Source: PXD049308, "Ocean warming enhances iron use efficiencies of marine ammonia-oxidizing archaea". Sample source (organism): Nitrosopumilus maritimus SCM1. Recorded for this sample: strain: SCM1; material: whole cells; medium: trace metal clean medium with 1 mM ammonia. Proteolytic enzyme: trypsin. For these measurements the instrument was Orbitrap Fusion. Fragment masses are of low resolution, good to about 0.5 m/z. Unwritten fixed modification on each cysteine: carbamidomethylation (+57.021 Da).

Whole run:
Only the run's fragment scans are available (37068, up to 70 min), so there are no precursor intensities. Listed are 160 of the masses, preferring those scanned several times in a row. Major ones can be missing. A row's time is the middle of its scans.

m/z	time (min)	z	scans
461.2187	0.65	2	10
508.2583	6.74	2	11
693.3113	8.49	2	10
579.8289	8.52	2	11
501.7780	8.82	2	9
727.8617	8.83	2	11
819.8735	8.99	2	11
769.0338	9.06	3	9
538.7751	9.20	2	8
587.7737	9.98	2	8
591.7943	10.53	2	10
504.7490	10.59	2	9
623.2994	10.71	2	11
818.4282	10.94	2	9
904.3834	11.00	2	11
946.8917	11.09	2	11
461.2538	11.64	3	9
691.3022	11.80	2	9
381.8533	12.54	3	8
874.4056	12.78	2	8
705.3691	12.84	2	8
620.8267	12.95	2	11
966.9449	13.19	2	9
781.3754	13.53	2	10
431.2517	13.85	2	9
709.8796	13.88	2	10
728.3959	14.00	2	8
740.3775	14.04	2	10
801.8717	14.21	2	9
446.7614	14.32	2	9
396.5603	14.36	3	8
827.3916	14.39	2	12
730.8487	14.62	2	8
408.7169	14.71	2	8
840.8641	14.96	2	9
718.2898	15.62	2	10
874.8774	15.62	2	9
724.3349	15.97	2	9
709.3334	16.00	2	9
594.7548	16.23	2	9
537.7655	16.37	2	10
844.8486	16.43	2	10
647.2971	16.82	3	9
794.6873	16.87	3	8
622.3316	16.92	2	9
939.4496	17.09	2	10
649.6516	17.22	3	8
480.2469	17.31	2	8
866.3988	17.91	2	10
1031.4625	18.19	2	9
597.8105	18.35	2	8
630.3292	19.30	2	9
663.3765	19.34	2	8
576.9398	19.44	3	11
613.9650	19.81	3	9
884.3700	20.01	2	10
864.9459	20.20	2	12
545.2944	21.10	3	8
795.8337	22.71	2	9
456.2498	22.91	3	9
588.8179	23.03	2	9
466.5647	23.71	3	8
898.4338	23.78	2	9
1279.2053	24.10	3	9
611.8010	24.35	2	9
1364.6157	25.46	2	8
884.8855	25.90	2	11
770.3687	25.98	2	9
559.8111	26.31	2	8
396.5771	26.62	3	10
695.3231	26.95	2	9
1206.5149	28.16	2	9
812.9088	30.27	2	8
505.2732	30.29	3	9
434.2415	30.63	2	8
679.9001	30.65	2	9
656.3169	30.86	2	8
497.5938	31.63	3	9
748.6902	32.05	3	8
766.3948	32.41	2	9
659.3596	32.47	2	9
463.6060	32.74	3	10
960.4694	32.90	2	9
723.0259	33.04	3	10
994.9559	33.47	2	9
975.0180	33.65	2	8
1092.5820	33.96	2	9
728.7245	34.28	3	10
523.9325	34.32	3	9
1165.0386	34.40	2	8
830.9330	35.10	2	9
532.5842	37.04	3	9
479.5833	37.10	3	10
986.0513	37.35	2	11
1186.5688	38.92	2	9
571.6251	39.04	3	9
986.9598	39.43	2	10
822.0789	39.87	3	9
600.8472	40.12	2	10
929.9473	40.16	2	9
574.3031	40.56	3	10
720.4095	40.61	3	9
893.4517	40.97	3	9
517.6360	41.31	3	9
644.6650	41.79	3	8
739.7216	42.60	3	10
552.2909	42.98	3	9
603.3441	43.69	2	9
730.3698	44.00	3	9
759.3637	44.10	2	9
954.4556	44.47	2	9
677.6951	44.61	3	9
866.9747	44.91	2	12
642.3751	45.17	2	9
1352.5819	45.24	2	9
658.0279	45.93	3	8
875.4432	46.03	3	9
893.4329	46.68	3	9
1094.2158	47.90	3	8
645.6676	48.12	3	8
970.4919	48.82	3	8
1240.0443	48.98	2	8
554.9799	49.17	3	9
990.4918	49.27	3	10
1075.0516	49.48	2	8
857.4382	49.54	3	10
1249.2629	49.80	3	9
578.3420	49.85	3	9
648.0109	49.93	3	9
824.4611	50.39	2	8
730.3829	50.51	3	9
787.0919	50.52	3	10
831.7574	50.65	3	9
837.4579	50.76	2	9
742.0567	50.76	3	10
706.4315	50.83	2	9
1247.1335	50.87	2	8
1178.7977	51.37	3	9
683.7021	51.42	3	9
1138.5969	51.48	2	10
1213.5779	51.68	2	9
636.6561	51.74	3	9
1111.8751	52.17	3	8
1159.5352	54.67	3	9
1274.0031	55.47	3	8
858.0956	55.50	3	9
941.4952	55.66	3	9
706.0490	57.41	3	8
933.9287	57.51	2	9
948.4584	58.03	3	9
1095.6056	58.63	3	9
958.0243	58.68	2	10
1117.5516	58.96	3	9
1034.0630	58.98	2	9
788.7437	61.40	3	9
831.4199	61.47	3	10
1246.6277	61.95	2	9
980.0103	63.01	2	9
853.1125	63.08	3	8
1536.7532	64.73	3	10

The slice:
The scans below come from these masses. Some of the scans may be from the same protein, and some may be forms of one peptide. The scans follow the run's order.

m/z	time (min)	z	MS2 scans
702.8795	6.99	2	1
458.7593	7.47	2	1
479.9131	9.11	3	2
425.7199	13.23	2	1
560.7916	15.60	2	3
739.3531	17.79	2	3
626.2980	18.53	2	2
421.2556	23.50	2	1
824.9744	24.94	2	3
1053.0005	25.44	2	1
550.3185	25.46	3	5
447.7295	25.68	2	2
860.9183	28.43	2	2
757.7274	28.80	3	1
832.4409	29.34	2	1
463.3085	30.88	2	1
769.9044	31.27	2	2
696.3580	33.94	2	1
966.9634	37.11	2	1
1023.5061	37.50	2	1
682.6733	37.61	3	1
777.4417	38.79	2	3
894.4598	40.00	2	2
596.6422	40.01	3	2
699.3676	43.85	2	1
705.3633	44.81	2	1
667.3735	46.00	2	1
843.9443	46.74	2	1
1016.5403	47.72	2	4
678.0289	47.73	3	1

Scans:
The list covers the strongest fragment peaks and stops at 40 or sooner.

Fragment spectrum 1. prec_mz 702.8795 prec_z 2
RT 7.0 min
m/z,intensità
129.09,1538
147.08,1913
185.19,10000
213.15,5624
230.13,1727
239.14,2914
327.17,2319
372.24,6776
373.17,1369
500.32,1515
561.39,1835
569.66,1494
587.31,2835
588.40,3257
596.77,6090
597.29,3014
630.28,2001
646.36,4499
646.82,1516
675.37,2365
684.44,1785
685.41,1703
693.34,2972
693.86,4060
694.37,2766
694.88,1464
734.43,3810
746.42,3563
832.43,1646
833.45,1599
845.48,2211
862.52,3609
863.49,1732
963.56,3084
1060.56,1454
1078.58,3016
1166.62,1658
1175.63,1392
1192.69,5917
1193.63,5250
Fragment assignments: 129.09 -> y1-H2O+, 147.08 -> y1+, 185.19 -> a2+, 213.15 -> b2+, 327.17 -> b3+, 372.24 -> y3+, 373.17 -> y3+ 13C, 500.32 -> y4+, 587.31 -> y5+, 596.77 -> y10++, 646.36 -> y11++, 693.86 -> precursor-H2O++, 734.43 -> y6+, 845.48 -> y7-NH3+, 862.52 -> y7+, 863.49 -> y7+ 13C, 963.56 -> y8+, 1060.56 -> y9-H2O+, 1078.58 -> y9+, 1175.63 -> y10-NH3+, 1192.69 -> y10+, 1193.63 -> y10+ 13C
Candidate: IVNDTQFSKPQK, 99%
Source protein: AMP-dependent synthetase and ligase (Nmar_0141, A9A1S0)

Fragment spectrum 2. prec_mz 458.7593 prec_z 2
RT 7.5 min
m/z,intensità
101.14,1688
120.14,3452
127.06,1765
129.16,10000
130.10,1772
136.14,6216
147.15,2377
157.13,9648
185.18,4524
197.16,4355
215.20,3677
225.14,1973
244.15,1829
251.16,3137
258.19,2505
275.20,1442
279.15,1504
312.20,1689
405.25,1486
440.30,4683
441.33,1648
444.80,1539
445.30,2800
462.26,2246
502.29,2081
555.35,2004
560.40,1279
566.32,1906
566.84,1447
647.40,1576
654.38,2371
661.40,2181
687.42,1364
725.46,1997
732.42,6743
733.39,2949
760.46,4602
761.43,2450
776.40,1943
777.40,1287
Fragment assignments: 129.16 -> y1-H2O+, 147.15 -> y1+, 157.13 -> a2+, 185.18 -> b2+, 258.19 -> y2-NH3+, 275.20 -> y2+, 445.30 -> y4+, 560.40 -> y5+, 661.40 -> y6+, 732.42 -> y7+, 733.39 -> y7+ 13C
Candidate: ALATDGIQK, 99%
Source protein: 3-hydroxy-3-methylglutaryl coenzyme A reductase (Nmar_1560, A9A5X8)

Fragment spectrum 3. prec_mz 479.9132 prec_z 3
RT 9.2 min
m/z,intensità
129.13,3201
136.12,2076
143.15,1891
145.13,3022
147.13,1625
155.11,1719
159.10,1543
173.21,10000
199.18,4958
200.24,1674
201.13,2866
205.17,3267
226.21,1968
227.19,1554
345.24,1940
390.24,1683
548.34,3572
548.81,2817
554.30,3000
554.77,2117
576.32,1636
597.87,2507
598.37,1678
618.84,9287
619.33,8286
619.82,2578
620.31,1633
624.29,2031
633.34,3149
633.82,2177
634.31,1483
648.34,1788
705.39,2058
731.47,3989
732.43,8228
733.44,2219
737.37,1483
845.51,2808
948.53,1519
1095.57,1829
Fragment assignments: 129.13 -> y1-H2O+, 145.13 -> a2+, 147.13 -> y1+, 155.11 -> b2-H2O+, 173.21 -> b2+, 226.21 -> b3-H2O+, 390.24 -> y4+, 548.34 -> y10++, 576.32 -> y6+, 597.87 -> y11++, 633.34 -> y12++, 705.39 -> y7+, 948.53 -> y9+, 1095.57 -> y10+
Candidate: ATAVFDKESVGGEK, 99%
Source protein: 3-hydroxy-3-methylglutaryl coenzyme A reductase (Nmar_1560, A9A5X8)

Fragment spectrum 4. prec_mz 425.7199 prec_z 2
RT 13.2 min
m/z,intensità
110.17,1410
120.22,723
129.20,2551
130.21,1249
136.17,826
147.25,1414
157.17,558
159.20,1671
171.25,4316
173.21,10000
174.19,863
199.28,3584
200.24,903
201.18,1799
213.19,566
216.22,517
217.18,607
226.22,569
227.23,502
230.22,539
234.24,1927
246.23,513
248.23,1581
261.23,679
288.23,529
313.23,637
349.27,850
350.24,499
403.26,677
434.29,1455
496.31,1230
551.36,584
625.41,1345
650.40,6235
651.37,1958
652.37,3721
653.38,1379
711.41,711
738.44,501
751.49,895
Fragment assignments: 129.20 -> y1-H2O+, 147.25 -> y1+, 159.20 -> immonium W, 173.21 -> a2+, 201.18 -> b2+, 230.22 -> y2-H2O+, 248.23 -> y2+, 288.23 -> b3+, 434.29 -> y3+, 650.40 -> y5+, 651.37 -> y5+ 13C
Candidate: SLSEWTK, 99%
Source protein: 3-hydroxy-3-methylglutaryl coenzyme A reductase (Nmar_1560, A9A5X8)

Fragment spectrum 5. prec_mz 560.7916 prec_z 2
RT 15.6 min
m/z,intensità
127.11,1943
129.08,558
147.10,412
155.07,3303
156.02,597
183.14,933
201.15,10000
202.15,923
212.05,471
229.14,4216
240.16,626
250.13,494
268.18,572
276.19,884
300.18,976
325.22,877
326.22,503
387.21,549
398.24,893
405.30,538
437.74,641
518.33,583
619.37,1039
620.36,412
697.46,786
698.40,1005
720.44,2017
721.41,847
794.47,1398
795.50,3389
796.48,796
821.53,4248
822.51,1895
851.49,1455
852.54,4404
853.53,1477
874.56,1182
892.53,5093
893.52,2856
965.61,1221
Fragment assignments: 129.08 -> y1-H2O+, 147.10 -> y1+, 201.15 -> a2+, 229.14 -> b2+, 276.19 -> y2+, 300.18 -> b3+, 387.21 -> y3-H2O+, 405.30 -> y3+, 437.74 -> y8-H2O++, 518.33 -> y4+, 619.37 -> y5+, 620.36 -> y5+ 13C, 698.40 -> b7-H2O+, 720.44 -> y6+, 721.41 -> y6+ 13C, 821.53 -> y7+, 822.51 -> y7+ 13C, 874.56 -> y8-H2O+, 892.53 -> y8+, 893.52 -> y8+ 13C
Candidate: DLATTTLEEK, 99%
Source protein: phosphoserine phosphatase (Nmar_0666, A9A3D3)

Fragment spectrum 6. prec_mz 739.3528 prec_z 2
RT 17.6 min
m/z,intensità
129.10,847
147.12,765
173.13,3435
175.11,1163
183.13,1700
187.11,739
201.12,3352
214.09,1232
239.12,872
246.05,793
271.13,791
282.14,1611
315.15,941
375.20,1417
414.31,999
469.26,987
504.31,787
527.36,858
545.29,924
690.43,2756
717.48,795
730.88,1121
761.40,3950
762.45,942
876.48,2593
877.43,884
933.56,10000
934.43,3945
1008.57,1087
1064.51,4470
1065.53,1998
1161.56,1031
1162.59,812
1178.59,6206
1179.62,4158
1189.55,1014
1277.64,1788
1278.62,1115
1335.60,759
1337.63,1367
Fragment assignments: 173.13 -> a2+, 175.11 -> y1+, 183.13 -> b2-H2O+, 201.12 -> b2+, 271.13 -> y2-NH3+, 282.14 -> b3-H2O+, 375.20 -> y3+, 414.31 -> b4+, 504.31 -> y4+, 527.36 -> b5-H2O+, 545.29 -> b5+, 690.43 -> y6+, 717.48 -> b7+, 761.40 -> y7+, 762.45 -> y7+ 13C, 876.48 -> y8+, 877.43 -> y8+ 13C, 933.56 -> y9+, 934.43 -> y9+ 13C, 1064.51 -> y10+, 1065.53 -> y10+ 13C, 1161.56 -> y11-NH3+, 1162.59 -> y11-NH3+ 13C, 1178.59 -> y11+, 1179.62 -> y11+ 13C, 1277.64 -> y12+, 1278.62 -> y12+ 13C
Candidate: VTVNMGDAGEESIR, 99%
Source protein: 1,4-dihydroxy-6-naphtoate synthase (mqnD, A9A4F3)

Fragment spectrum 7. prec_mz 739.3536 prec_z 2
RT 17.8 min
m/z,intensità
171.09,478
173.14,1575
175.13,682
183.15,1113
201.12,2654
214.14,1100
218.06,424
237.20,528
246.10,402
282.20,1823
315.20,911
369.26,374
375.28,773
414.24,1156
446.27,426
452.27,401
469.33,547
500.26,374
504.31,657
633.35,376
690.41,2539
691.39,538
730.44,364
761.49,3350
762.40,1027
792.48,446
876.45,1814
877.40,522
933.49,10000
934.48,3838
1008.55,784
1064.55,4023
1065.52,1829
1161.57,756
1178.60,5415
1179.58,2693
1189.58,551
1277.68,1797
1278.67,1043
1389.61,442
The same precursor as scan 6 and at about the same time. The peaks in common include scan 6's y4+, y6+, y7+, y8+, y9+, y10+, y11+ and y12+.
Fragment assignments: 173.14 -> a2+, 175.13 -> y1+, 183.15 -> b2-H2O+, 201.12 -> b2+, 282.20 -> b3-H2O+, 375.28 -> y3+, 414.24 -> b4+, 504.31 -> y4+, 633.35 -> y5+, 690.41 -> y6+, 691.39 -> y6+ 13C, 730.44 -> precursor-H2O++, 761.49 -> y7+, 762.40 -> y7+ 13C, 876.45 -> y8+, 877.40 -> y8+ 13C, 933.49 -> y9+, 934.48 -> y9+ 13C, 1064.55 -> y10+, 1065.52 -> y10+ 13C, 1161.57 -> y11-NH3+, 1178.60 -> y11+, 1179.58 -> y11+ 13C, 1277.68 -> y12+, 1278.67 -> y12+ 13C
Candidate: VTVNMGDAGEESIR, 99%
Source protein: 1,4-dihydroxy-6-naphtoate synthase (mqnD, A9A4F3)

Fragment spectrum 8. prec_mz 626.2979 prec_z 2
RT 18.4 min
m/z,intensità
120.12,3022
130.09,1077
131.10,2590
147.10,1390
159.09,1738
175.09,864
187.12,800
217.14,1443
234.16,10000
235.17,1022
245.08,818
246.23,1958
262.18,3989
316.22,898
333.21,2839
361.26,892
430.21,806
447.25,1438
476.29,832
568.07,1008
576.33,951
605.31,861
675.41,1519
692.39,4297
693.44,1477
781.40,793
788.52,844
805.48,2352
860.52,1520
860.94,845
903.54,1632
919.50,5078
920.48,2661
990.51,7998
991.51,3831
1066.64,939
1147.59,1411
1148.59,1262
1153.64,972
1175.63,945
Fragment assignments: 120.12 -> immonium F, 130.09 -> y1-NH3+, 147.10 -> y1+, 234.16 -> a2+, 245.08 -> b2-NH3+, 246.23 -> y2+, 262.18 -> b2+, 316.22 -> b3-NH3+, 333.21 -> b3+, 361.26 -> y3+, 430.21 -> b4-NH3+, 447.25 -> b4+, 476.29 -> y4+, 605.31 -> y5+, 675.41 -> y6-NH3+, 692.39 -> y6+, 693.44 -> y6+ 13C, 805.48 -> y7+, 919.50 -> y8+, 920.48 -> y8+ 13C, 990.51 -> y9+, 991.51 -> y9+ 13C
Candidate: NFANLSEDDVK, 99%
Source protein: 3-hydroxy-3-methylglutaryl coenzyme A reductase (Nmar_1560, A9A5X8)

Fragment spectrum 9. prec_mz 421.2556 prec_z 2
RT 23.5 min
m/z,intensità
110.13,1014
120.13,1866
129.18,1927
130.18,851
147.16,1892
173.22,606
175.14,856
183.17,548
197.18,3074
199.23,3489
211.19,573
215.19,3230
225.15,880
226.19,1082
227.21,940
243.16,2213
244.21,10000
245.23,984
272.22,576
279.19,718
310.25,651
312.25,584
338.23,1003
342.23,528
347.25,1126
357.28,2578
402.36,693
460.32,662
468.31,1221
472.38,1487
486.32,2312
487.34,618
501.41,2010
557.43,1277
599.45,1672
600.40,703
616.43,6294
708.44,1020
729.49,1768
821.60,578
Fragment assignments: 129.18 -> y1-H2O+, 147.16 -> y1+, 215.19 -> a2+, 225.15 -> b2-H2O+, 226.19 -> y2-H2O+, 243.16 -> b2+, 244.21 -> y2+, 338.23 -> b3-H2O+, 357.28 -> y3+, 486.32 -> y4+, 487.34 -> y4+ 13C, 599.45 -> y5+, 600.40 -> y5+ 13C
Candidate: ELIEIPK, 99%
Source protein: AMP-dependent synthetase and ligase (Nmar_0141, A9A1S0)

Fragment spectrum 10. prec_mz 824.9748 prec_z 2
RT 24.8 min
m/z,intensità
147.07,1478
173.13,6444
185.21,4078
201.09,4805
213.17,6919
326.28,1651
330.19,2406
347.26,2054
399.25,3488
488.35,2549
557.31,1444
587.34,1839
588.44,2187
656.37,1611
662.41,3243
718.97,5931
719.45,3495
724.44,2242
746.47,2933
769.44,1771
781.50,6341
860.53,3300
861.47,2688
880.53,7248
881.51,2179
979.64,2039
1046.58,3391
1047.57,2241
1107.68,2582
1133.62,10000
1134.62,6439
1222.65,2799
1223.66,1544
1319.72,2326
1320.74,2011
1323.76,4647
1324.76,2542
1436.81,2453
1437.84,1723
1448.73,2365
Fragment assignments: 147.07 -> y1+, 185.21 -> a2+, 213.17 -> b2+, 326.28 -> b3+, 488.35 -> y4+, 587.34 -> y5+, 662.41 -> y12++, 718.97 -> y13++, 724.44 -> y6+, 769.44 -> b7+, 781.50 -> y7+, 880.53 -> y8+, 881.51 -> y8+ 13C, 979.64 -> y9+, 1107.68 -> y10+, 1222.65 -> y11+, 1223.66 -> y11+ 13C, 1323.76 -> y12+, 1324.76 -> y12+ 13C, 1436.81 -> y13+, 1437.84 -> y13+ 13C
Candidate: IVITDQVVGHVNNLK, 99%
Source protein: Uncharacterized protein (Nmar_0835, A9A5M0)

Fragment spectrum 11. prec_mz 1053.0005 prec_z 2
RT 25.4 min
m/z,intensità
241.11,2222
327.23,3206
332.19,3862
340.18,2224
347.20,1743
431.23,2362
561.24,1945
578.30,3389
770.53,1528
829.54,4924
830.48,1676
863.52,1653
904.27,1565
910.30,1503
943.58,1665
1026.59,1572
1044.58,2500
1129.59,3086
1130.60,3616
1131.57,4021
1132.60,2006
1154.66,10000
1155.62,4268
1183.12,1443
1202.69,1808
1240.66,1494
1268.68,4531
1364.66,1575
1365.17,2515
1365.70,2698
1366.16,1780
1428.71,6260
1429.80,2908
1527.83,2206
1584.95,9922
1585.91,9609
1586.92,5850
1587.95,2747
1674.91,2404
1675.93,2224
Fragment assignments: 332.19 -> b3+, 347.20 -> y3+, 431.23 -> b4+, 561.24 -> b5-NH3+, 578.30 -> b5+, 829.54 -> y8+, 830.48 -> y8+ 13C, 943.58 -> y9+, 1154.66 -> y11+, 1155.62 -> y11+ 13C, 1268.68 -> y12+, 1428.71 -> y13+, 1429.80 -> y13+ 13C, 1527.83 -> y14+, 1674.91 -> y15+, 1675.93 -> y15+ 13C
Candidate: NGCVFVCNPNNPTGNIISK, 99%
Source protein: threonine-phosphate decarboxylase (Nmar_1585, A9A603)

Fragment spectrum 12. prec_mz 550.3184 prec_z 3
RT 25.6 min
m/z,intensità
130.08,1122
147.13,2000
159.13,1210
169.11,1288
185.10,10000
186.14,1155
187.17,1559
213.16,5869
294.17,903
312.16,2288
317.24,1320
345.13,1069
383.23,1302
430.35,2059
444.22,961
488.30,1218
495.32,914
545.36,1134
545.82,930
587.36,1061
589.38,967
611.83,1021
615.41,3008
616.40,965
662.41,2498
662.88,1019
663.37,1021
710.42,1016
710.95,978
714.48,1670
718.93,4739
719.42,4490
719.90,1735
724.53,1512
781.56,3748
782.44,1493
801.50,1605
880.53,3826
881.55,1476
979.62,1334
The same neutral mass as scan 10, at another charge. Shared peaks include that scan's y4+, y5+, y6+, y7+, y8+, y9+, y12++ and y13++.
Fragment assignments: 130.08 -> y1-NH3+, 147.13 -> y1+, 185.10 -> a2+, 213.16 -> b2+, 294.17 -> y5++ or y8+++, 488.30 -> y4+, 587.36 -> y5+, 611.83 -> y11++, 662.41 -> y12++, 718.93 -> y13++, 724.53 -> y6+, 781.56 -> y7+, 782.44 -> y7+ 13C, 880.53 -> y8+, 881.55 -> y8+ 13C, 979.62 -> y9+
Candidate: IVITDQVVGHVNNLK, 99%
Source protein: Uncharacterized protein (Nmar_0835, A9A5M0)

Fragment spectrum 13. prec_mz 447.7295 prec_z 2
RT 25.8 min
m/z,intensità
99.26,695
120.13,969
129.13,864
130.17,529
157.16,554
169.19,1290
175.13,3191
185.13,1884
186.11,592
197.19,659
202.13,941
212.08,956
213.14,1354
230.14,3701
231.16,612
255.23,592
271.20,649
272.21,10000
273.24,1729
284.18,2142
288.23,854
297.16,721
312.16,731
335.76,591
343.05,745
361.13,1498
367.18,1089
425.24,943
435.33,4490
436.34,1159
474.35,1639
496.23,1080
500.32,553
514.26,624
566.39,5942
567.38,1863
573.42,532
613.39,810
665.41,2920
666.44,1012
Fragment assignments: 120.13 -> immonium F, 157.16 -> y1-H2O+, 175.13 -> y1+, 202.13 -> a2+, 212.08 -> b2-H2O+, 213.14 -> b2-NH3+, 230.14 -> b2+, 271.20 -> y2-NH3+, 288.23 -> y2+, 312.16 -> b3-NH3+, 435.33 -> y3+, 436.34 -> y3+ 13C, 566.39 -> y4+, 567.38 -> y4+ 13C, 665.41 -> y5+, 666.44 -> y5+ 13C
Candidate: DNVMFLR, 99%
Source protein: Thaumarchaeosortase (Nmar_0641, A9A3A8)

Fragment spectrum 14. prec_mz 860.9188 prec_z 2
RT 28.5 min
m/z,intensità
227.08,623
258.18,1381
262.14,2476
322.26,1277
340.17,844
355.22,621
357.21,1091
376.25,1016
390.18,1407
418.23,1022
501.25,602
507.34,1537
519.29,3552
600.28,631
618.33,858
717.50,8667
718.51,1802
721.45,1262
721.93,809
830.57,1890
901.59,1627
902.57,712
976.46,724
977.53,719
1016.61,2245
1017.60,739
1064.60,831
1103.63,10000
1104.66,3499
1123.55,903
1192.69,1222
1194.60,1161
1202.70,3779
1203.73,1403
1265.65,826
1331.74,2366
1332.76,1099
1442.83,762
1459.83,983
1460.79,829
Fragment assignments: 258.18 -> y3-NH3+, 262.14 -> b2+, 376.25 -> y4+, 390.18 -> b3+, 501.25 -> b4-H2O+, 507.34 -> y5+, 519.29 -> b4+, 600.28 -> b5-H2O+, 618.33 -> b5+, 717.50 -> y7+, 718.51 -> y7+ 13C, 721.45 -> y14-H2O++, 830.57 -> y8+, 901.59 -> y9+, 902.57 -> y9+ 13C, 976.46 -> a9+, 1016.61 -> y10+, 1017.60 -> y10+ 13C, 1103.63 -> y11+, 1104.66 -> y11+ 13C, 1202.70 -> y12+, 1203.73 -> y12+ 13C, 1331.74 -> y13+, 1332.76 -> y13+ 13C, 1442.83 -> y14-NH3+, 1459.83 -> y14+, 1460.79 -> y14+ 13C
Candidate: TCQEVSDALPIMTGAK, 99%
Source protein: phosphoserine phosphatase (Nmar_0666, A9A3D3)

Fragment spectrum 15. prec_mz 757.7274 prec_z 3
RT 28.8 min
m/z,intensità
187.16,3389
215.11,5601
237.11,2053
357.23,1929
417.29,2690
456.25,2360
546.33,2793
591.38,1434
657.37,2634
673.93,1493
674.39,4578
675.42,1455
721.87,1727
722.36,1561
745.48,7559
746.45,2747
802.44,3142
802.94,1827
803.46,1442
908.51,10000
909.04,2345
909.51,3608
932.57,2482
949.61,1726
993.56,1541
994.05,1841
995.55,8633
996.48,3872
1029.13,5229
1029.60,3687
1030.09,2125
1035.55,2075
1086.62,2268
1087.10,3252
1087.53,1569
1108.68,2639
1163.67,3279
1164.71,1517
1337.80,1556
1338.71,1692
Fragment assignments: 187.16 -> a2+, 215.11 -> b2+, 417.29 -> y4+, 456.25 -> b5+, 546.33 -> y5+, 657.37 -> y6-NH3+, 674.39 -> y6+, 675.42 -> y6+ 13C, 745.48 -> y7+, 746.45 -> y7+ 13C, 802.44 -> y14++, 908.51 -> y8+, 993.56 -> y18++, 995.55 -> y9+, 996.48 -> y9+ 13C, 1029.13 -> y19++, 1035.55 -> b10+, 1086.62 -> y20++, 1108.68 -> y10+, 1163.67 -> b11+, 1164.71 -> b11+ 13C, 1337.80 -> y12+
Candidate: VDAGLVIHETQLSYAQEGNVK, 99%
Source protein: 1,4-dihydroxy-6-naphtoate synthase (mqnD, A9A4F3)

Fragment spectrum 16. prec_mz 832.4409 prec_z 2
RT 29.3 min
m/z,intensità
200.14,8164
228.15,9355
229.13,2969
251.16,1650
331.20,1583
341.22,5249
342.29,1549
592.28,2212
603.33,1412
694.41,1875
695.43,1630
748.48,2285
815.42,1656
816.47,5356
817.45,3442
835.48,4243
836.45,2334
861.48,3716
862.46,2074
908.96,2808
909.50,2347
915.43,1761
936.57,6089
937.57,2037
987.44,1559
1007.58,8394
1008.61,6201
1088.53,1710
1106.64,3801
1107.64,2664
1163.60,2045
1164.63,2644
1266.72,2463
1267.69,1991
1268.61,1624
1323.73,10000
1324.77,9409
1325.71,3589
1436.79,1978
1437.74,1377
Fragment assignments: 200.14 -> a2+, 228.15 -> b2+, 341.22 -> b3+, 748.48 -> y7+, 835.48 -> y8+, 836.45 -> y8+ 13C, 936.57 -> y9+, 937.57 -> y9+ 13C, 1007.58 -> y10+, 1008.61 -> y10+ 13C, 1106.64 -> y11+, 1107.64 -> y11+ 13C, 1266.72 -> y12+, 1267.69 -> y12+ 13C, 1323.73 -> y13+, 1324.77 -> y13+ 13C, 1436.79 -> y14+, 1437.74 -> y14+ 13C
Candidate: NLIGCVATSSLNTSVK, 99%
Source protein: AMP-dependent synthetase and ligase (Nmar_0141, A9A1S0)

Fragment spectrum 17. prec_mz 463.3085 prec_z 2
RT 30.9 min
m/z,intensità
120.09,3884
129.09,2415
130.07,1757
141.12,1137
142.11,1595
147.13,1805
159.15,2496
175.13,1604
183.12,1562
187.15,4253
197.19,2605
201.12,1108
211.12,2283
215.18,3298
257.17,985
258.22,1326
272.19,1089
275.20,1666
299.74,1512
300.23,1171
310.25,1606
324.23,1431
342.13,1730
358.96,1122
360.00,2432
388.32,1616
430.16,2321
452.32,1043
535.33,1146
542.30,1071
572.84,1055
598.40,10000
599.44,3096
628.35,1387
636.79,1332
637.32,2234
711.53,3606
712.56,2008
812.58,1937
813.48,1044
Fragment assignments: 147.13 -> y1+, 187.15 -> a2+, 197.19 -> b2-H2O+, 215.18 -> b2+, 257.17 -> y2-H2O+, 258.22 -> y2-NH3+, 275.20 -> y2+, 299.74 -> y5++, 300.23 -> a3+, 310.25 -> b3-H2O+, 388.32 -> y3+, 598.40 -> y5+, 599.44 -> y5+ 13C, 711.53 -> y6+, 712.56 -> y6+ 13C, 812.58 -> y7+, 813.48 -> y7+ 13C
Candidate: LTLPLIQK, 99%
Source protein: Lipid-A-disaccharide synthase (Nmar_0093, A9A132)

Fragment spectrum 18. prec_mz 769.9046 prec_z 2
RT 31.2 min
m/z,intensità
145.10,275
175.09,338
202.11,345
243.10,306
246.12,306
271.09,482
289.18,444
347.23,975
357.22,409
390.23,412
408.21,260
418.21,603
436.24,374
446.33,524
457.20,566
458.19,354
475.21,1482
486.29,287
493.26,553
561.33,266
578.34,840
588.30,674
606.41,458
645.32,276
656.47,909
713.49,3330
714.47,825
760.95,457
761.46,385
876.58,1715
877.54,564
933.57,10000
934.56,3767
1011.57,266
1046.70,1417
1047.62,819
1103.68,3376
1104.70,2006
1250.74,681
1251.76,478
Fragment assignments: 145.10 -> b2+, 175.09 -> y1+, 202.11 -> b3+, 246.12 -> y2+, 271.09 -> b4-H2O+, 289.18 -> b4+, 347.23 -> y3+, 408.21 -> a5+, 418.21 -> b5-H2O+, 436.24 -> b5+, 446.33 -> y4+, 475.21 -> b6-H2O+, 493.26 -> b6+, 578.34 -> a7+, 588.30 -> b7-H2O+, 606.41 -> b7+, 645.32 -> b8-H2O+, 656.47 -> y6+, 713.49 -> y7+, 714.47 -> y7+ 13C, 760.95 -> precursor-H2O++, 876.58 -> y8+, 877.54 -> y8+ 13C, 933.57 -> y9+, 934.56 -> y9+ 13C, 1046.70 -> y10+, 1047.62 -> y10+ 13C, 1103.68 -> y11+, 1104.70 -> y11+ 13C, 1250.74 -> y12+, 1251.76 -> y12+ 13C
Candidate: SGGSFGIGYGPIVTAR, 99%
Source protein: 1,4-dihydroxy-6-naphtoate synthase (mqnD, A9A4F3)

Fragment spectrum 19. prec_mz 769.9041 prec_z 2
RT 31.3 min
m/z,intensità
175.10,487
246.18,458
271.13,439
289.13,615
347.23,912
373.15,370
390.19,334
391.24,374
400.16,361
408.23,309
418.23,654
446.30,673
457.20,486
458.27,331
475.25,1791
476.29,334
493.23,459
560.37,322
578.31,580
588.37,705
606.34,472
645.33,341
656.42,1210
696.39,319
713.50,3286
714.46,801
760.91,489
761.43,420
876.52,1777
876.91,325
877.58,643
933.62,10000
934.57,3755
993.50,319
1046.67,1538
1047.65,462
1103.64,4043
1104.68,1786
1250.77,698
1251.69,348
The same precursor as scan 18 and at about the same time. Recurring here: that scan's y4+, y6+, y7+, y8+, y9+, y10+, y11+ and y12+.
Fragment assignments: 175.10 -> y1+, 246.18 -> y2+, 271.13 -> b4-H2O+, 289.13 -> b4+, 347.23 -> y3+, 408.23 -> a5+, 418.23 -> b5-H2O+, 446.30 -> y4+, 475.25 -> b6-H2O+, 476.29 -> b6-H2O+ 13C, 493.23 -> b6+, 578.31 -> a7+, 588.37 -> b7-H2O+, 606.34 -> b7+, 645.33 -> b8-H2O+, 656.42 -> y6+, 696.39 -> y7-NH3+, 713.50 -> y7+, 714.46 -> y7+ 13C, 760.91 -> precursor-H2O++, 876.52 -> y8+, 933.62 -> y9+, 934.57 -> y9+ 13C, 1046.67 -> y10+, 1047.65 -> y10+ 13C, 1103.64 -> y11+, 1104.68 -> y11+ 13C, 1250.77 -> y12+, 1251.69 -> y12+ 13C
Candidate: SGGSFGIGYGPIVTAR, 99%
Source protein: 1,4-dihydroxy-6-naphtoate synthase (mqnD, A9A4F3)

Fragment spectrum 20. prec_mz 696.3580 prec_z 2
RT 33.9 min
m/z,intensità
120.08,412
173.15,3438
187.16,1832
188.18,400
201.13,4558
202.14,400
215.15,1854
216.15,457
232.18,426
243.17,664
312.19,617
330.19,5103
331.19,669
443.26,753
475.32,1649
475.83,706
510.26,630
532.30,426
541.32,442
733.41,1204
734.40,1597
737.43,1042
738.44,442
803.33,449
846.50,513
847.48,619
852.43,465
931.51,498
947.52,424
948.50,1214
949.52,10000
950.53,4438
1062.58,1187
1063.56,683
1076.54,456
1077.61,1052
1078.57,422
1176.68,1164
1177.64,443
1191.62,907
Fragment assignments: 120.08 -> immonium F, 173.15 -> a2+, 201.13 -> b2+, 312.19 -> b3-H2O+, 330.19 -> b3+, 443.26 -> b4+, 475.32 -> y9++, 510.26 -> y4+, 737.43 -> y7+, 738.44 -> y7+ 13C, 852.43 -> y8+, 931.51 -> y9-H2O+, 949.52 -> y9+, 950.53 -> y9+ 13C, 1062.58 -> y10+, 1063.56 -> y10+ 13C, 1191.62 -> y11+
Candidate: SLELPDGGITFDK, 99%
Source protein: 3-hydroxy-3-methylglutaryl coenzyme A reductase (Nmar_1560, A9A5X8)

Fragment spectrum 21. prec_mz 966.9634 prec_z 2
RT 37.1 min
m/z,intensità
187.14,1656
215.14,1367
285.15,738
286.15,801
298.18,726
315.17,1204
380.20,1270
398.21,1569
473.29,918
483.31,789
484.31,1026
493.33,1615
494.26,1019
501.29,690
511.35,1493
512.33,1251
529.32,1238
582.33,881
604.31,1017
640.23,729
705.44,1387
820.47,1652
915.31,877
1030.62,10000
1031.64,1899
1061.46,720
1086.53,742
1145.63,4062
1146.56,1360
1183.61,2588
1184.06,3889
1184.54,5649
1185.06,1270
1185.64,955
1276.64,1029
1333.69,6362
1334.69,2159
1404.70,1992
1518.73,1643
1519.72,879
Fragment assignments: 398.21 -> b3-NH3+, 483.31 -> y8++, 501.29 -> a4+, 511.35 -> b4-H2O+, 529.32 -> b4+, 640.23 -> b5-H2O+, 705.44 -> y6+, 1404.70 -> y11+, 1518.73 -> y12+, 1519.72 -> y12+ 13C
Candidate: NNWNEYFIFDTITQK, 90%
Source protein: AMP-dependent synthetase and ligase (Nmar_0141, A9A1S0)

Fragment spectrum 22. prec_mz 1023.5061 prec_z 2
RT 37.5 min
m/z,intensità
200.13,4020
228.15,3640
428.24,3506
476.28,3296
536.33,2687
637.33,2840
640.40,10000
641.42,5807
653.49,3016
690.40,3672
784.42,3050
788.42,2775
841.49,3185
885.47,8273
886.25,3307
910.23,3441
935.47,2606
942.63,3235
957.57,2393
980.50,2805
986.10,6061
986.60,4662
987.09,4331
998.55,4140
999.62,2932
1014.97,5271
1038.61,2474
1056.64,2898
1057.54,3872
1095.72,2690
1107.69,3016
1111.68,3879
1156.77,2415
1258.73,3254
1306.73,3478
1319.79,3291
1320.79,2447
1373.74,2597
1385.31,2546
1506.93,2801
Fragment assignments: 200.13 -> a2+, 228.15 -> b2+, 536.33 -> y6+, 637.33 -> y7+, 784.42 -> y8+, 788.42 -> b7+, 885.47 -> y9+, 910.23 -> y17++, 935.47 -> b8+, 957.57 -> y18-H2O++, 980.50 -> y10-H2O+, 998.55 -> y10+, 999.62 -> y10+ 13C, 1014.97 -> precursor-H2O++, 1111.68 -> y11+, 1258.73 -> y12+, 1373.74 -> y13+
Candidate: NIDSDKDFLITFTSGSTGK, 99%
Source protein: AMP-dependent synthetase and ligase (Nmar_0141, A9A1S0)

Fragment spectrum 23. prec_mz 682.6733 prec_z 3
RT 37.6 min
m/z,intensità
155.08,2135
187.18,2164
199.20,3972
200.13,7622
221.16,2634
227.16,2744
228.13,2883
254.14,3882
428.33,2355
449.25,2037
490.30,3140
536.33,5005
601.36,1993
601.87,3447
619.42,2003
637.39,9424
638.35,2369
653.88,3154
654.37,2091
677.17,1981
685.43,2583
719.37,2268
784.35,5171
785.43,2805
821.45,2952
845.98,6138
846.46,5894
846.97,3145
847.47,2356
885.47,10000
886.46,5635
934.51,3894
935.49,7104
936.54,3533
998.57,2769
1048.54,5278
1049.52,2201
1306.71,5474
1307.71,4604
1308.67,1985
Same neutral mass as scan 22, in a different charge state and at about the same time. The peaks in common include scan 22's b2+, b8+, y6+, y7+, y8+, y9+ and y10+.
Fragment assignments: 187.18 -> y2-NH3+, 200.13 -> a2+, 228.13 -> b2+, 449.25 -> y5+, 536.33 -> y6+, 619.42 -> y7-H2O+, 637.39 -> y7+, 638.35 -> y7+ 13C, 784.35 -> y8+, 785.43 -> y8+ 13C, 885.47 -> y9+, 886.46 -> y9+ 13C, 935.49 -> b8+, 936.54 -> b8+ 13C, 998.57 -> y10+, 1048.54 -> b9+, 1049.52 -> b9+ 13C
Candidate: NIDSDKDFLITFTSGSTGK, 90%
Source protein: AMP-dependent synthetase and ligase (Nmar_0141, A9A1S0)

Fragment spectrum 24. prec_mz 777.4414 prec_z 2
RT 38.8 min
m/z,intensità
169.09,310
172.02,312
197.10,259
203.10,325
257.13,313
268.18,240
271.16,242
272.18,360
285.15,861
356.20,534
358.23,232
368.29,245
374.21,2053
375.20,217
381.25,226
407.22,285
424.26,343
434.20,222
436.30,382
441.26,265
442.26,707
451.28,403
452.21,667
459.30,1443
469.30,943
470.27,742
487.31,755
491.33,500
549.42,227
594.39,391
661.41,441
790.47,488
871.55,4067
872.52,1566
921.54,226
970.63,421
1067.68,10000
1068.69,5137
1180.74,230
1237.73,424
Fragment assignments: 203.10 -> b2+, 356.20 -> b4-H2O+, 374.21 -> b4+, 375.20 -> b4+ 13C, 436.30 -> y8++, 459.30 -> a5+, 469.30 -> b5-H2O+, 487.31 -> b5+, 491.33 -> y4+, 661.41 -> y6+, 871.55 -> y8+, 872.52 -> y8+ 13C, 970.63 -> y9+, 1067.68 -> y10+, 1068.69 -> y10+ 13C, 1180.74 -> y11+, 1237.73 -> y12+
Candidate: TTNGLPVPLGINVMK, 99%
Source protein: 1,4-dihydroxy-6-naphtoate synthase (mqnD, A9A4F3)

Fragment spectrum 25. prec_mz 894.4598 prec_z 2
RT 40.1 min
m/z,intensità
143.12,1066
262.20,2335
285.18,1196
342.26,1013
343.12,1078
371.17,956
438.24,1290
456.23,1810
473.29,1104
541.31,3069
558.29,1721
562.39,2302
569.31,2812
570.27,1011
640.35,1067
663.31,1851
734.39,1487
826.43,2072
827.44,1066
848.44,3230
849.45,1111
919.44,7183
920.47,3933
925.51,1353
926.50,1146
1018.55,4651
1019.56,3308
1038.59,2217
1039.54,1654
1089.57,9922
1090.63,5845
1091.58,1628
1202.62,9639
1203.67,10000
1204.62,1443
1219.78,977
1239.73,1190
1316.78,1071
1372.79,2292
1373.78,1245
Fragment assignments: 143.12 -> a2+, 262.20 -> y2+, 285.18 -> b3-NH3+, 456.23 -> b5-NH3+, 473.29 -> b5+, 558.29 -> a6+, 562.39 -> y5+, 569.31 -> b6-NH3+, 570.27 -> b6-NH3+ 13C, 663.31 -> y6+, 734.39 -> y7+, 848.44 -> y8+, 849.45 -> y8+ 13C, 919.44 -> y9+, 920.47 -> y9+ 13C, 1018.55 -> y10+, 1019.56 -> y10+ 13C, 1089.57 -> y11+, 1090.63 -> y11+ 13C, 1202.62 -> y12+, 1372.79 -> y14+, 1373.78 -> y14+ 13C
Candidate: GIMNGIIAVANATGQDSR, 99%
Source protein: 3-hydroxy-3-methylglutaryl coenzyme A reductase (Nmar_1560, A9A5X8)

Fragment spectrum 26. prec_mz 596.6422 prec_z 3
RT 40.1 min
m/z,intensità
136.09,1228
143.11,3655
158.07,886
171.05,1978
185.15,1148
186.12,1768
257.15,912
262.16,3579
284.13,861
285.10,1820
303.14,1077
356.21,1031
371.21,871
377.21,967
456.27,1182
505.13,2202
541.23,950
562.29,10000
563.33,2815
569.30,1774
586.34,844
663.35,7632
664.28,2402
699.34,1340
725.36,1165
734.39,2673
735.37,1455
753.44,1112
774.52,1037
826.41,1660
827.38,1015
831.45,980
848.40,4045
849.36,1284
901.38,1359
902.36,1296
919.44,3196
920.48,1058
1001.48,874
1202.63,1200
Same neutral mass as scan 25, in a different charge state and at about the same time. Recurring here: scan 25's y2+, y5+, y6+, y7+, y8+, y9+ and y12+.
Fragment assignments: 143.11 -> a2+, 158.07 -> y1-NH3+, 171.05 -> b2+, 262.16 -> y2+, 284.13 -> b3-H2O+, 377.21 -> y3+, 456.27 -> b5-NH3+, 505.13 -> y4+, 562.29 -> y5+, 569.30 -> b6-NH3+, 586.34 -> b6+, 663.35 -> y6+, 664.28 -> y6+ 13C, 699.34 -> b7+, 734.39 -> y7+, 735.37 -> y7+ 13C, 753.44 -> b8-NH3+, 831.45 -> y8-NH3+, 848.40 -> y8+, 849.36 -> y8+ 13C, 901.38 -> y9-H2O+, 919.44 -> y9+, 920.48 -> y9+ 13C, 1001.48 -> y10-NH3+, 1202.63 -> y12+
Candidate: GIMNGIIAVANATGQDSR, 99%
Source protein: 3-hydroxy-3-methylglutaryl coenzyme A reductase (Nmar_1560, A9A5X8)

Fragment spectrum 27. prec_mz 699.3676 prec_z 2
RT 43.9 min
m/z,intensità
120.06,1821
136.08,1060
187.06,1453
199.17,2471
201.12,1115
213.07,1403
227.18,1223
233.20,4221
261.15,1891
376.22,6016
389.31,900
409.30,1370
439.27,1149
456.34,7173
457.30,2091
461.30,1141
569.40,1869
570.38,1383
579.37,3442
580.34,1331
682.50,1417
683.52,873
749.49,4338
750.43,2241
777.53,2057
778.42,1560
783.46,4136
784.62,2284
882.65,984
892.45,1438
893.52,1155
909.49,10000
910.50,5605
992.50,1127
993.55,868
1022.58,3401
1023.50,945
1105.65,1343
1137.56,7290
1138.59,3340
Fragment assignments: 120.06 -> immonium F, 136.08 -> immonium Y, 233.20 -> a2+, 261.15 -> b2+, 376.22 -> b3+, 409.30 -> y3+, 461.30 -> a4+, 569.40 -> y10++, 579.37 -> y5+, 580.34 -> y5+ 13C, 749.49 -> y7+, 750.43 -> y7+ 13C, 892.45 -> y8-NH3+, 909.49 -> y8+, 910.50 -> y8+ 13C, 1022.58 -> y9+, 1023.50 -> y9+ 13C, 1137.56 -> y10+, 1138.59 -> y10+ 13C
Candidate: LFDICGLGIAYR, 99%
Source protein: phosphoserine phosphatase (Nmar_0666, A9A3D3)

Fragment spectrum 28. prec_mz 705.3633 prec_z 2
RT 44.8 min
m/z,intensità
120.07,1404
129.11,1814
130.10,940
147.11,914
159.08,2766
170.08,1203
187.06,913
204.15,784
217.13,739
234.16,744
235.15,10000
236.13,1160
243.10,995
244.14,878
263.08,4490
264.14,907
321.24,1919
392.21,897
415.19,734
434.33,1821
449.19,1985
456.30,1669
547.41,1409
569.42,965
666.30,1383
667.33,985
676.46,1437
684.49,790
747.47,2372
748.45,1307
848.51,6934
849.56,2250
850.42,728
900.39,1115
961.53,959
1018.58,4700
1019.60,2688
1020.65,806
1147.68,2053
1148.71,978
Fragment assignments: 120.07 -> immonium F, 129.11 -> y1-H2O+, 147.11 -> y1+, 217.13 -> y2-NH3+, 234.16 -> y2+, 235.15 -> a2+, 263.08 -> b2+, 321.24 -> y3+, 392.21 -> b3+, 434.33 -> y4+, 449.19 -> b4+, 547.41 -> y5+, 676.46 -> y6+, 747.47 -> y7+, 748.45 -> y7+ 13C, 848.51 -> y8+, 849.56 -> y8+ 13C, 961.53 -> y9+, 1018.58 -> y10+, 1019.60 -> y10+ 13C, 1147.68 -> y11+, 1148.71 -> y11+ 13C
Candidate: DFEGLTAEILSSK, 99%
Source protein: Restriction endonuclease type IV Mrr domain-containing protein (Nmar_0619, A9A386)

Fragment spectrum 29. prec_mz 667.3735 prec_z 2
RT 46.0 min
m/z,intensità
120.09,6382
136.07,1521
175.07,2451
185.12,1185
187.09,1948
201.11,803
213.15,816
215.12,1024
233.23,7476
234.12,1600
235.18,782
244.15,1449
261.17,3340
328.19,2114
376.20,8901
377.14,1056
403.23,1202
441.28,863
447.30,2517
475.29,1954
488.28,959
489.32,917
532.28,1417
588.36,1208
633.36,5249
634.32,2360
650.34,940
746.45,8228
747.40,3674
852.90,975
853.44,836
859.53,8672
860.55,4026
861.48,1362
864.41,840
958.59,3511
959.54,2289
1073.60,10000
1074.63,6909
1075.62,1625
Fragment assignments: 175.07 -> y1+, 233.23 -> a2+, 244.15 -> b2-NH3+, 261.17 -> b2+, 376.20 -> b3+, 377.14 -> b3+ 13C, 403.23 -> y3+, 447.30 -> a4+, 475.29 -> b4+, 532.28 -> y4+, 588.36 -> b5+, 633.36 -> y5+, 634.32 -> y5+ 13C, 746.45 -> y6+, 747.40 -> y6+ 13C, 859.53 -> y7+, 860.55 -> y7+ 13C, 958.59 -> y8+, 959.54 -> y8+ 13C, 1073.60 -> y9+, 1074.63 -> y9+ 13C
Candidate: FLDVLITEIDR, 99%
Source protein: Transposase (Nmar_0904, A9A289)

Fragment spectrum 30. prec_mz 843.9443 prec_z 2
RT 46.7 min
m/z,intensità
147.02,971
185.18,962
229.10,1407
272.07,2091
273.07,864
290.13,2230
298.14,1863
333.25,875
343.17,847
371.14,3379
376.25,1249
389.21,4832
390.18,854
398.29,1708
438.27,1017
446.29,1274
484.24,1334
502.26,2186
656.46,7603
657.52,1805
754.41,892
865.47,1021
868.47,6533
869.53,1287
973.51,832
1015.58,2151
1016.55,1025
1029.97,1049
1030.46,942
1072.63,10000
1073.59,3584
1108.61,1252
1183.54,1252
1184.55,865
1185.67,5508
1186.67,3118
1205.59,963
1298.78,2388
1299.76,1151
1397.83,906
Fragment assignments: 147.02 -> y1+, 272.07 -> b2-H2O+, 290.13 -> b2+, 333.25 -> y3+, 371.14 -> b3-H2O+, 389.21 -> b3+, 390.18 -> b3+ 13C, 446.29 -> y4+, 484.24 -> b4-H2O+, 502.26 -> b4+, 656.46 -> y6+, 657.52 -> y6+ 13C, 754.41 -> y7-NH3+, 868.47 -> y8+, 869.53 -> y8+ 13C, 1015.58 -> y9+, 1016.55 -> y9+ 13C, 1072.63 -> y10+, 1073.59 -> y10+ 13C, 1185.67 -> y11+, 1186.67 -> y11+ 13C, 1298.78 -> y12+, 1299.76 -> y12+ 13C, 1397.83 -> y13+
Candidate: ECVILGFPDPILGEK, 99%
Source protein: AMP-dependent synthetase and ligase (Nmar_0141, A9A1S0)

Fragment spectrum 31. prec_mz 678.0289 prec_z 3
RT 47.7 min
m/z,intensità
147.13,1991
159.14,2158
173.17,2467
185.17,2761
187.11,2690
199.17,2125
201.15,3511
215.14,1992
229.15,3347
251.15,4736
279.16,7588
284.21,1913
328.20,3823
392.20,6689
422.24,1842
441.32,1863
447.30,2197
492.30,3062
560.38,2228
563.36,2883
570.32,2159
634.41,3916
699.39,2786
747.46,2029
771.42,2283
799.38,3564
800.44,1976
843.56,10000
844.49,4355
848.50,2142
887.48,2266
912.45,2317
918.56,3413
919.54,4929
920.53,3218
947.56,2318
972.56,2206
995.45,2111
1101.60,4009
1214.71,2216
Fragment assignments: 147.13 -> y1+, 251.15 -> a2+, 279.16 -> b2+, 392.20 -> b3+, 422.24 -> y9++, 447.30 -> y5+, 560.38 -> y6+, 570.32 -> b5-H2O+, 771.42 -> y15++, 843.56 -> y9+, 844.49 -> y9+ 13C, 972.56 -> y10+, 1101.60 -> y11+, 1214.71 -> y12+
Candidate: DYLVPMVIEEPSVIAAASK, 99%
Source protein: 3-hydroxy-3-methylglutaryl coenzyme A reductase (Nmar_1560, A9A5X8)

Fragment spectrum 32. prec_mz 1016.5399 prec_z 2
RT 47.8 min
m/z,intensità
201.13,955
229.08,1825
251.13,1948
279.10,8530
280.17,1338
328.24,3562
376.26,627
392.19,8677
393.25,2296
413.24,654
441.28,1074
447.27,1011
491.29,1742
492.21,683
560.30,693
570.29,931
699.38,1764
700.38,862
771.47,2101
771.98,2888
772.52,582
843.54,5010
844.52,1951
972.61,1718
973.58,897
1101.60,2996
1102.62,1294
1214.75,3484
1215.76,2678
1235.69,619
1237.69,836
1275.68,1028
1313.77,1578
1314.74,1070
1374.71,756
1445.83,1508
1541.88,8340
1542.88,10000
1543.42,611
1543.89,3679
The same neutral mass as scan 31, in a different charge state and at about the same time. Recurring here: that scan's b2+, b3+, y5+, y9+, y10+, y11+, y12+ and y15++.
Fragment assignments: 251.13 -> a2+, 279.10 -> b2+, 376.26 -> y4+, 392.19 -> b3+, 393.25 -> b3+ 13C, 413.24 -> y9-H2O++, 447.27 -> y5+, 491.29 -> b4+, 492.21 -> b4+ 13C, 570.29 -> b5-H2O+, 771.47 -> y15++, 843.54 -> y9+, 844.52 -> y9+ 13C, 972.61 -> y10+, 973.58 -> y10+ 13C, 1101.60 -> y11+, 1102.62 -> y11+ 13C, 1214.75 -> y12+, 1215.76 -> y12+ 13C, 1313.77 -> y13+, 1314.74 -> y13+ 13C, 1541.88 -> y15+, 1542.88 -> y15+ 13C
Candidate: DYLVPMVIEEPSVIAAASK, 99%
Source protein: 3-hydroxy-3-methylglutaryl coenzyme A reductase (Nmar_1560, A9A5X8)

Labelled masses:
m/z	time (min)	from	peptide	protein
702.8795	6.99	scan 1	IVNDTQFSKPQK	AMP-dependent synthetase and ligase (A9A1S0)
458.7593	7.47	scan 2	ALATDGIQK	3-hydroxy-3-methylglutaryl coenzyme A reductase (A9A5X8)
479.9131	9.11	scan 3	ATAVFDKESVGGEK	3-hydroxy-3-methylglutaryl coenzyme A reductase (A9A5X8)
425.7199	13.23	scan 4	SLSEWTK	3-hydroxy-3-methylglutaryl coenzyme A reductase (A9A5X8)
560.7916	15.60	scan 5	DLATTTLEEK	phosphoserine phosphatase (A9A3D3)
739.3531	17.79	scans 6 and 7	VTVNMGDAGEESIR	mqnD
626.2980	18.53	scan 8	NFANLSEDDVK	3-hydroxy-3-methylglutaryl coenzyme A reductase (A9A5X8)
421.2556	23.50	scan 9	ELIEIPK	AMP-dependent synthetase and ligase (A9A1S0)
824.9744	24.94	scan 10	IVITDQVVGHVNNLK	Uncharacterized protein (A9A5M0)
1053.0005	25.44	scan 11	NGCVFVCNPNNPTGNIISK	threonine-phosphate decarboxylase (A9A603)
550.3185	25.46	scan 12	IVITDQVVGHVNNLK	Uncharacterized protein (A9A5M0)
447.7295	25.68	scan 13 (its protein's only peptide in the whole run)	DNVMFLR	Thaumarchaeosortase (A9A3A8) (rests on one peptide)
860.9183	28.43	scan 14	TCQEVSDALPIMTGAK	phosphoserine phosphatase (A9A3D3)
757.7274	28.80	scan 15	VDAGLVIHETQLSYAQEGNVK	mqnD
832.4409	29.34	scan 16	NLIGCVATSSLNTSVK	AMP-dependent synthetase and ligase (A9A1S0)
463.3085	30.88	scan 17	LTLPLIQK	Lipid-A-disaccharide synthase (A9A132)
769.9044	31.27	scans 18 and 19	SGGSFGIGYGPIVTAR	mqnD
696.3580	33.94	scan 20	SLELPDGGITFDK	3-hydroxy-3-methylglutaryl coenzyme A reductase (A9A5X8)
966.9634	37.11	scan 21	NNWNEYFIFDTITQK	AMP-dependent synthetase and ligase (A9A1S0)
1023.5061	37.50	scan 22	NIDSDKDFLITFTSGSTGK	AMP-dependent synthetase and ligase (A9A1S0)
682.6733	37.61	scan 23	NIDSDKDFLITFTSGSTGK	AMP-dependent synthetase and ligase (A9A1S0)
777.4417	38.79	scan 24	TTNGLPVPLGINVMK	mqnD
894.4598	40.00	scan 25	GIMNGIIAVANATGQDSR	3-hydroxy-3-methylglutaryl coenzyme A reductase (A9A5X8)
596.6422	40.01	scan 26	GIMNGIIAVANATGQDSR	3-hydroxy-3-methylglutaryl coenzyme A reductase (A9A5X8)
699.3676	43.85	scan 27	LFDICGLGIAYR	phosphoserine phosphatase (A9A3D3)
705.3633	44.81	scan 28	DFEGLTAEILSSK	Restriction endonuclease type IV Mrr domain-containing protein (A9A386)
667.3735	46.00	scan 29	FLDVLITEIDR	Transposase (A9A289)
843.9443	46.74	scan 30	ECVILGFPDPILGEK	AMP-dependent synthetase and ligase (A9A1S0)
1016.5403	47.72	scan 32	DYLVPMVIEEPSVIAAASK	3-hydroxy-3-methylglutaryl coenzyme A reductase (A9A5X8)
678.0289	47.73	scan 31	DYLVPMVIEEPSVIAAASK	3-hydroxy-3-methylglutaryl coenzyme A reductase (A9A5X8)

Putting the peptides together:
- Scans 1, 9, 16, 21, 22, 23 and 30: 6 peptides of AMP-dependent synthetase and ligase (Nmar_0141, A9A1S0). These scans cover residues 23-37, 133-144, 150-168, 275-290, 413-427 and 464-470 of its 485 residues.
- Scans 2, 3, 4, 8, 20, 25, 26, 31 and 32: 7 peptides of 3-hydroxy-3-methylglutaryl coenzyme A reductase (Nmar_1560, A9A5X8). These scans cover residues 23-46, 74-92, 223-236, 261-278, 296-302 and 364-372 of its 418 residues.
- Scans 5, 14 and 27: 3 peptides of phosphoserine phosphatase (Nmar_0666, A9A3D3). These scans cover residues 84-99, 188-199 and 206-215 of its 238 residues.
- Scans 6, 7, 15, 18, 19 and 24: 4 peptides of 1,4-dihydroxy-6-naphtoate synthase (mqnD, A9A4F3). These scans cover residues 72-87, 139-159, 170-184 and 240-253 of its 275 residues.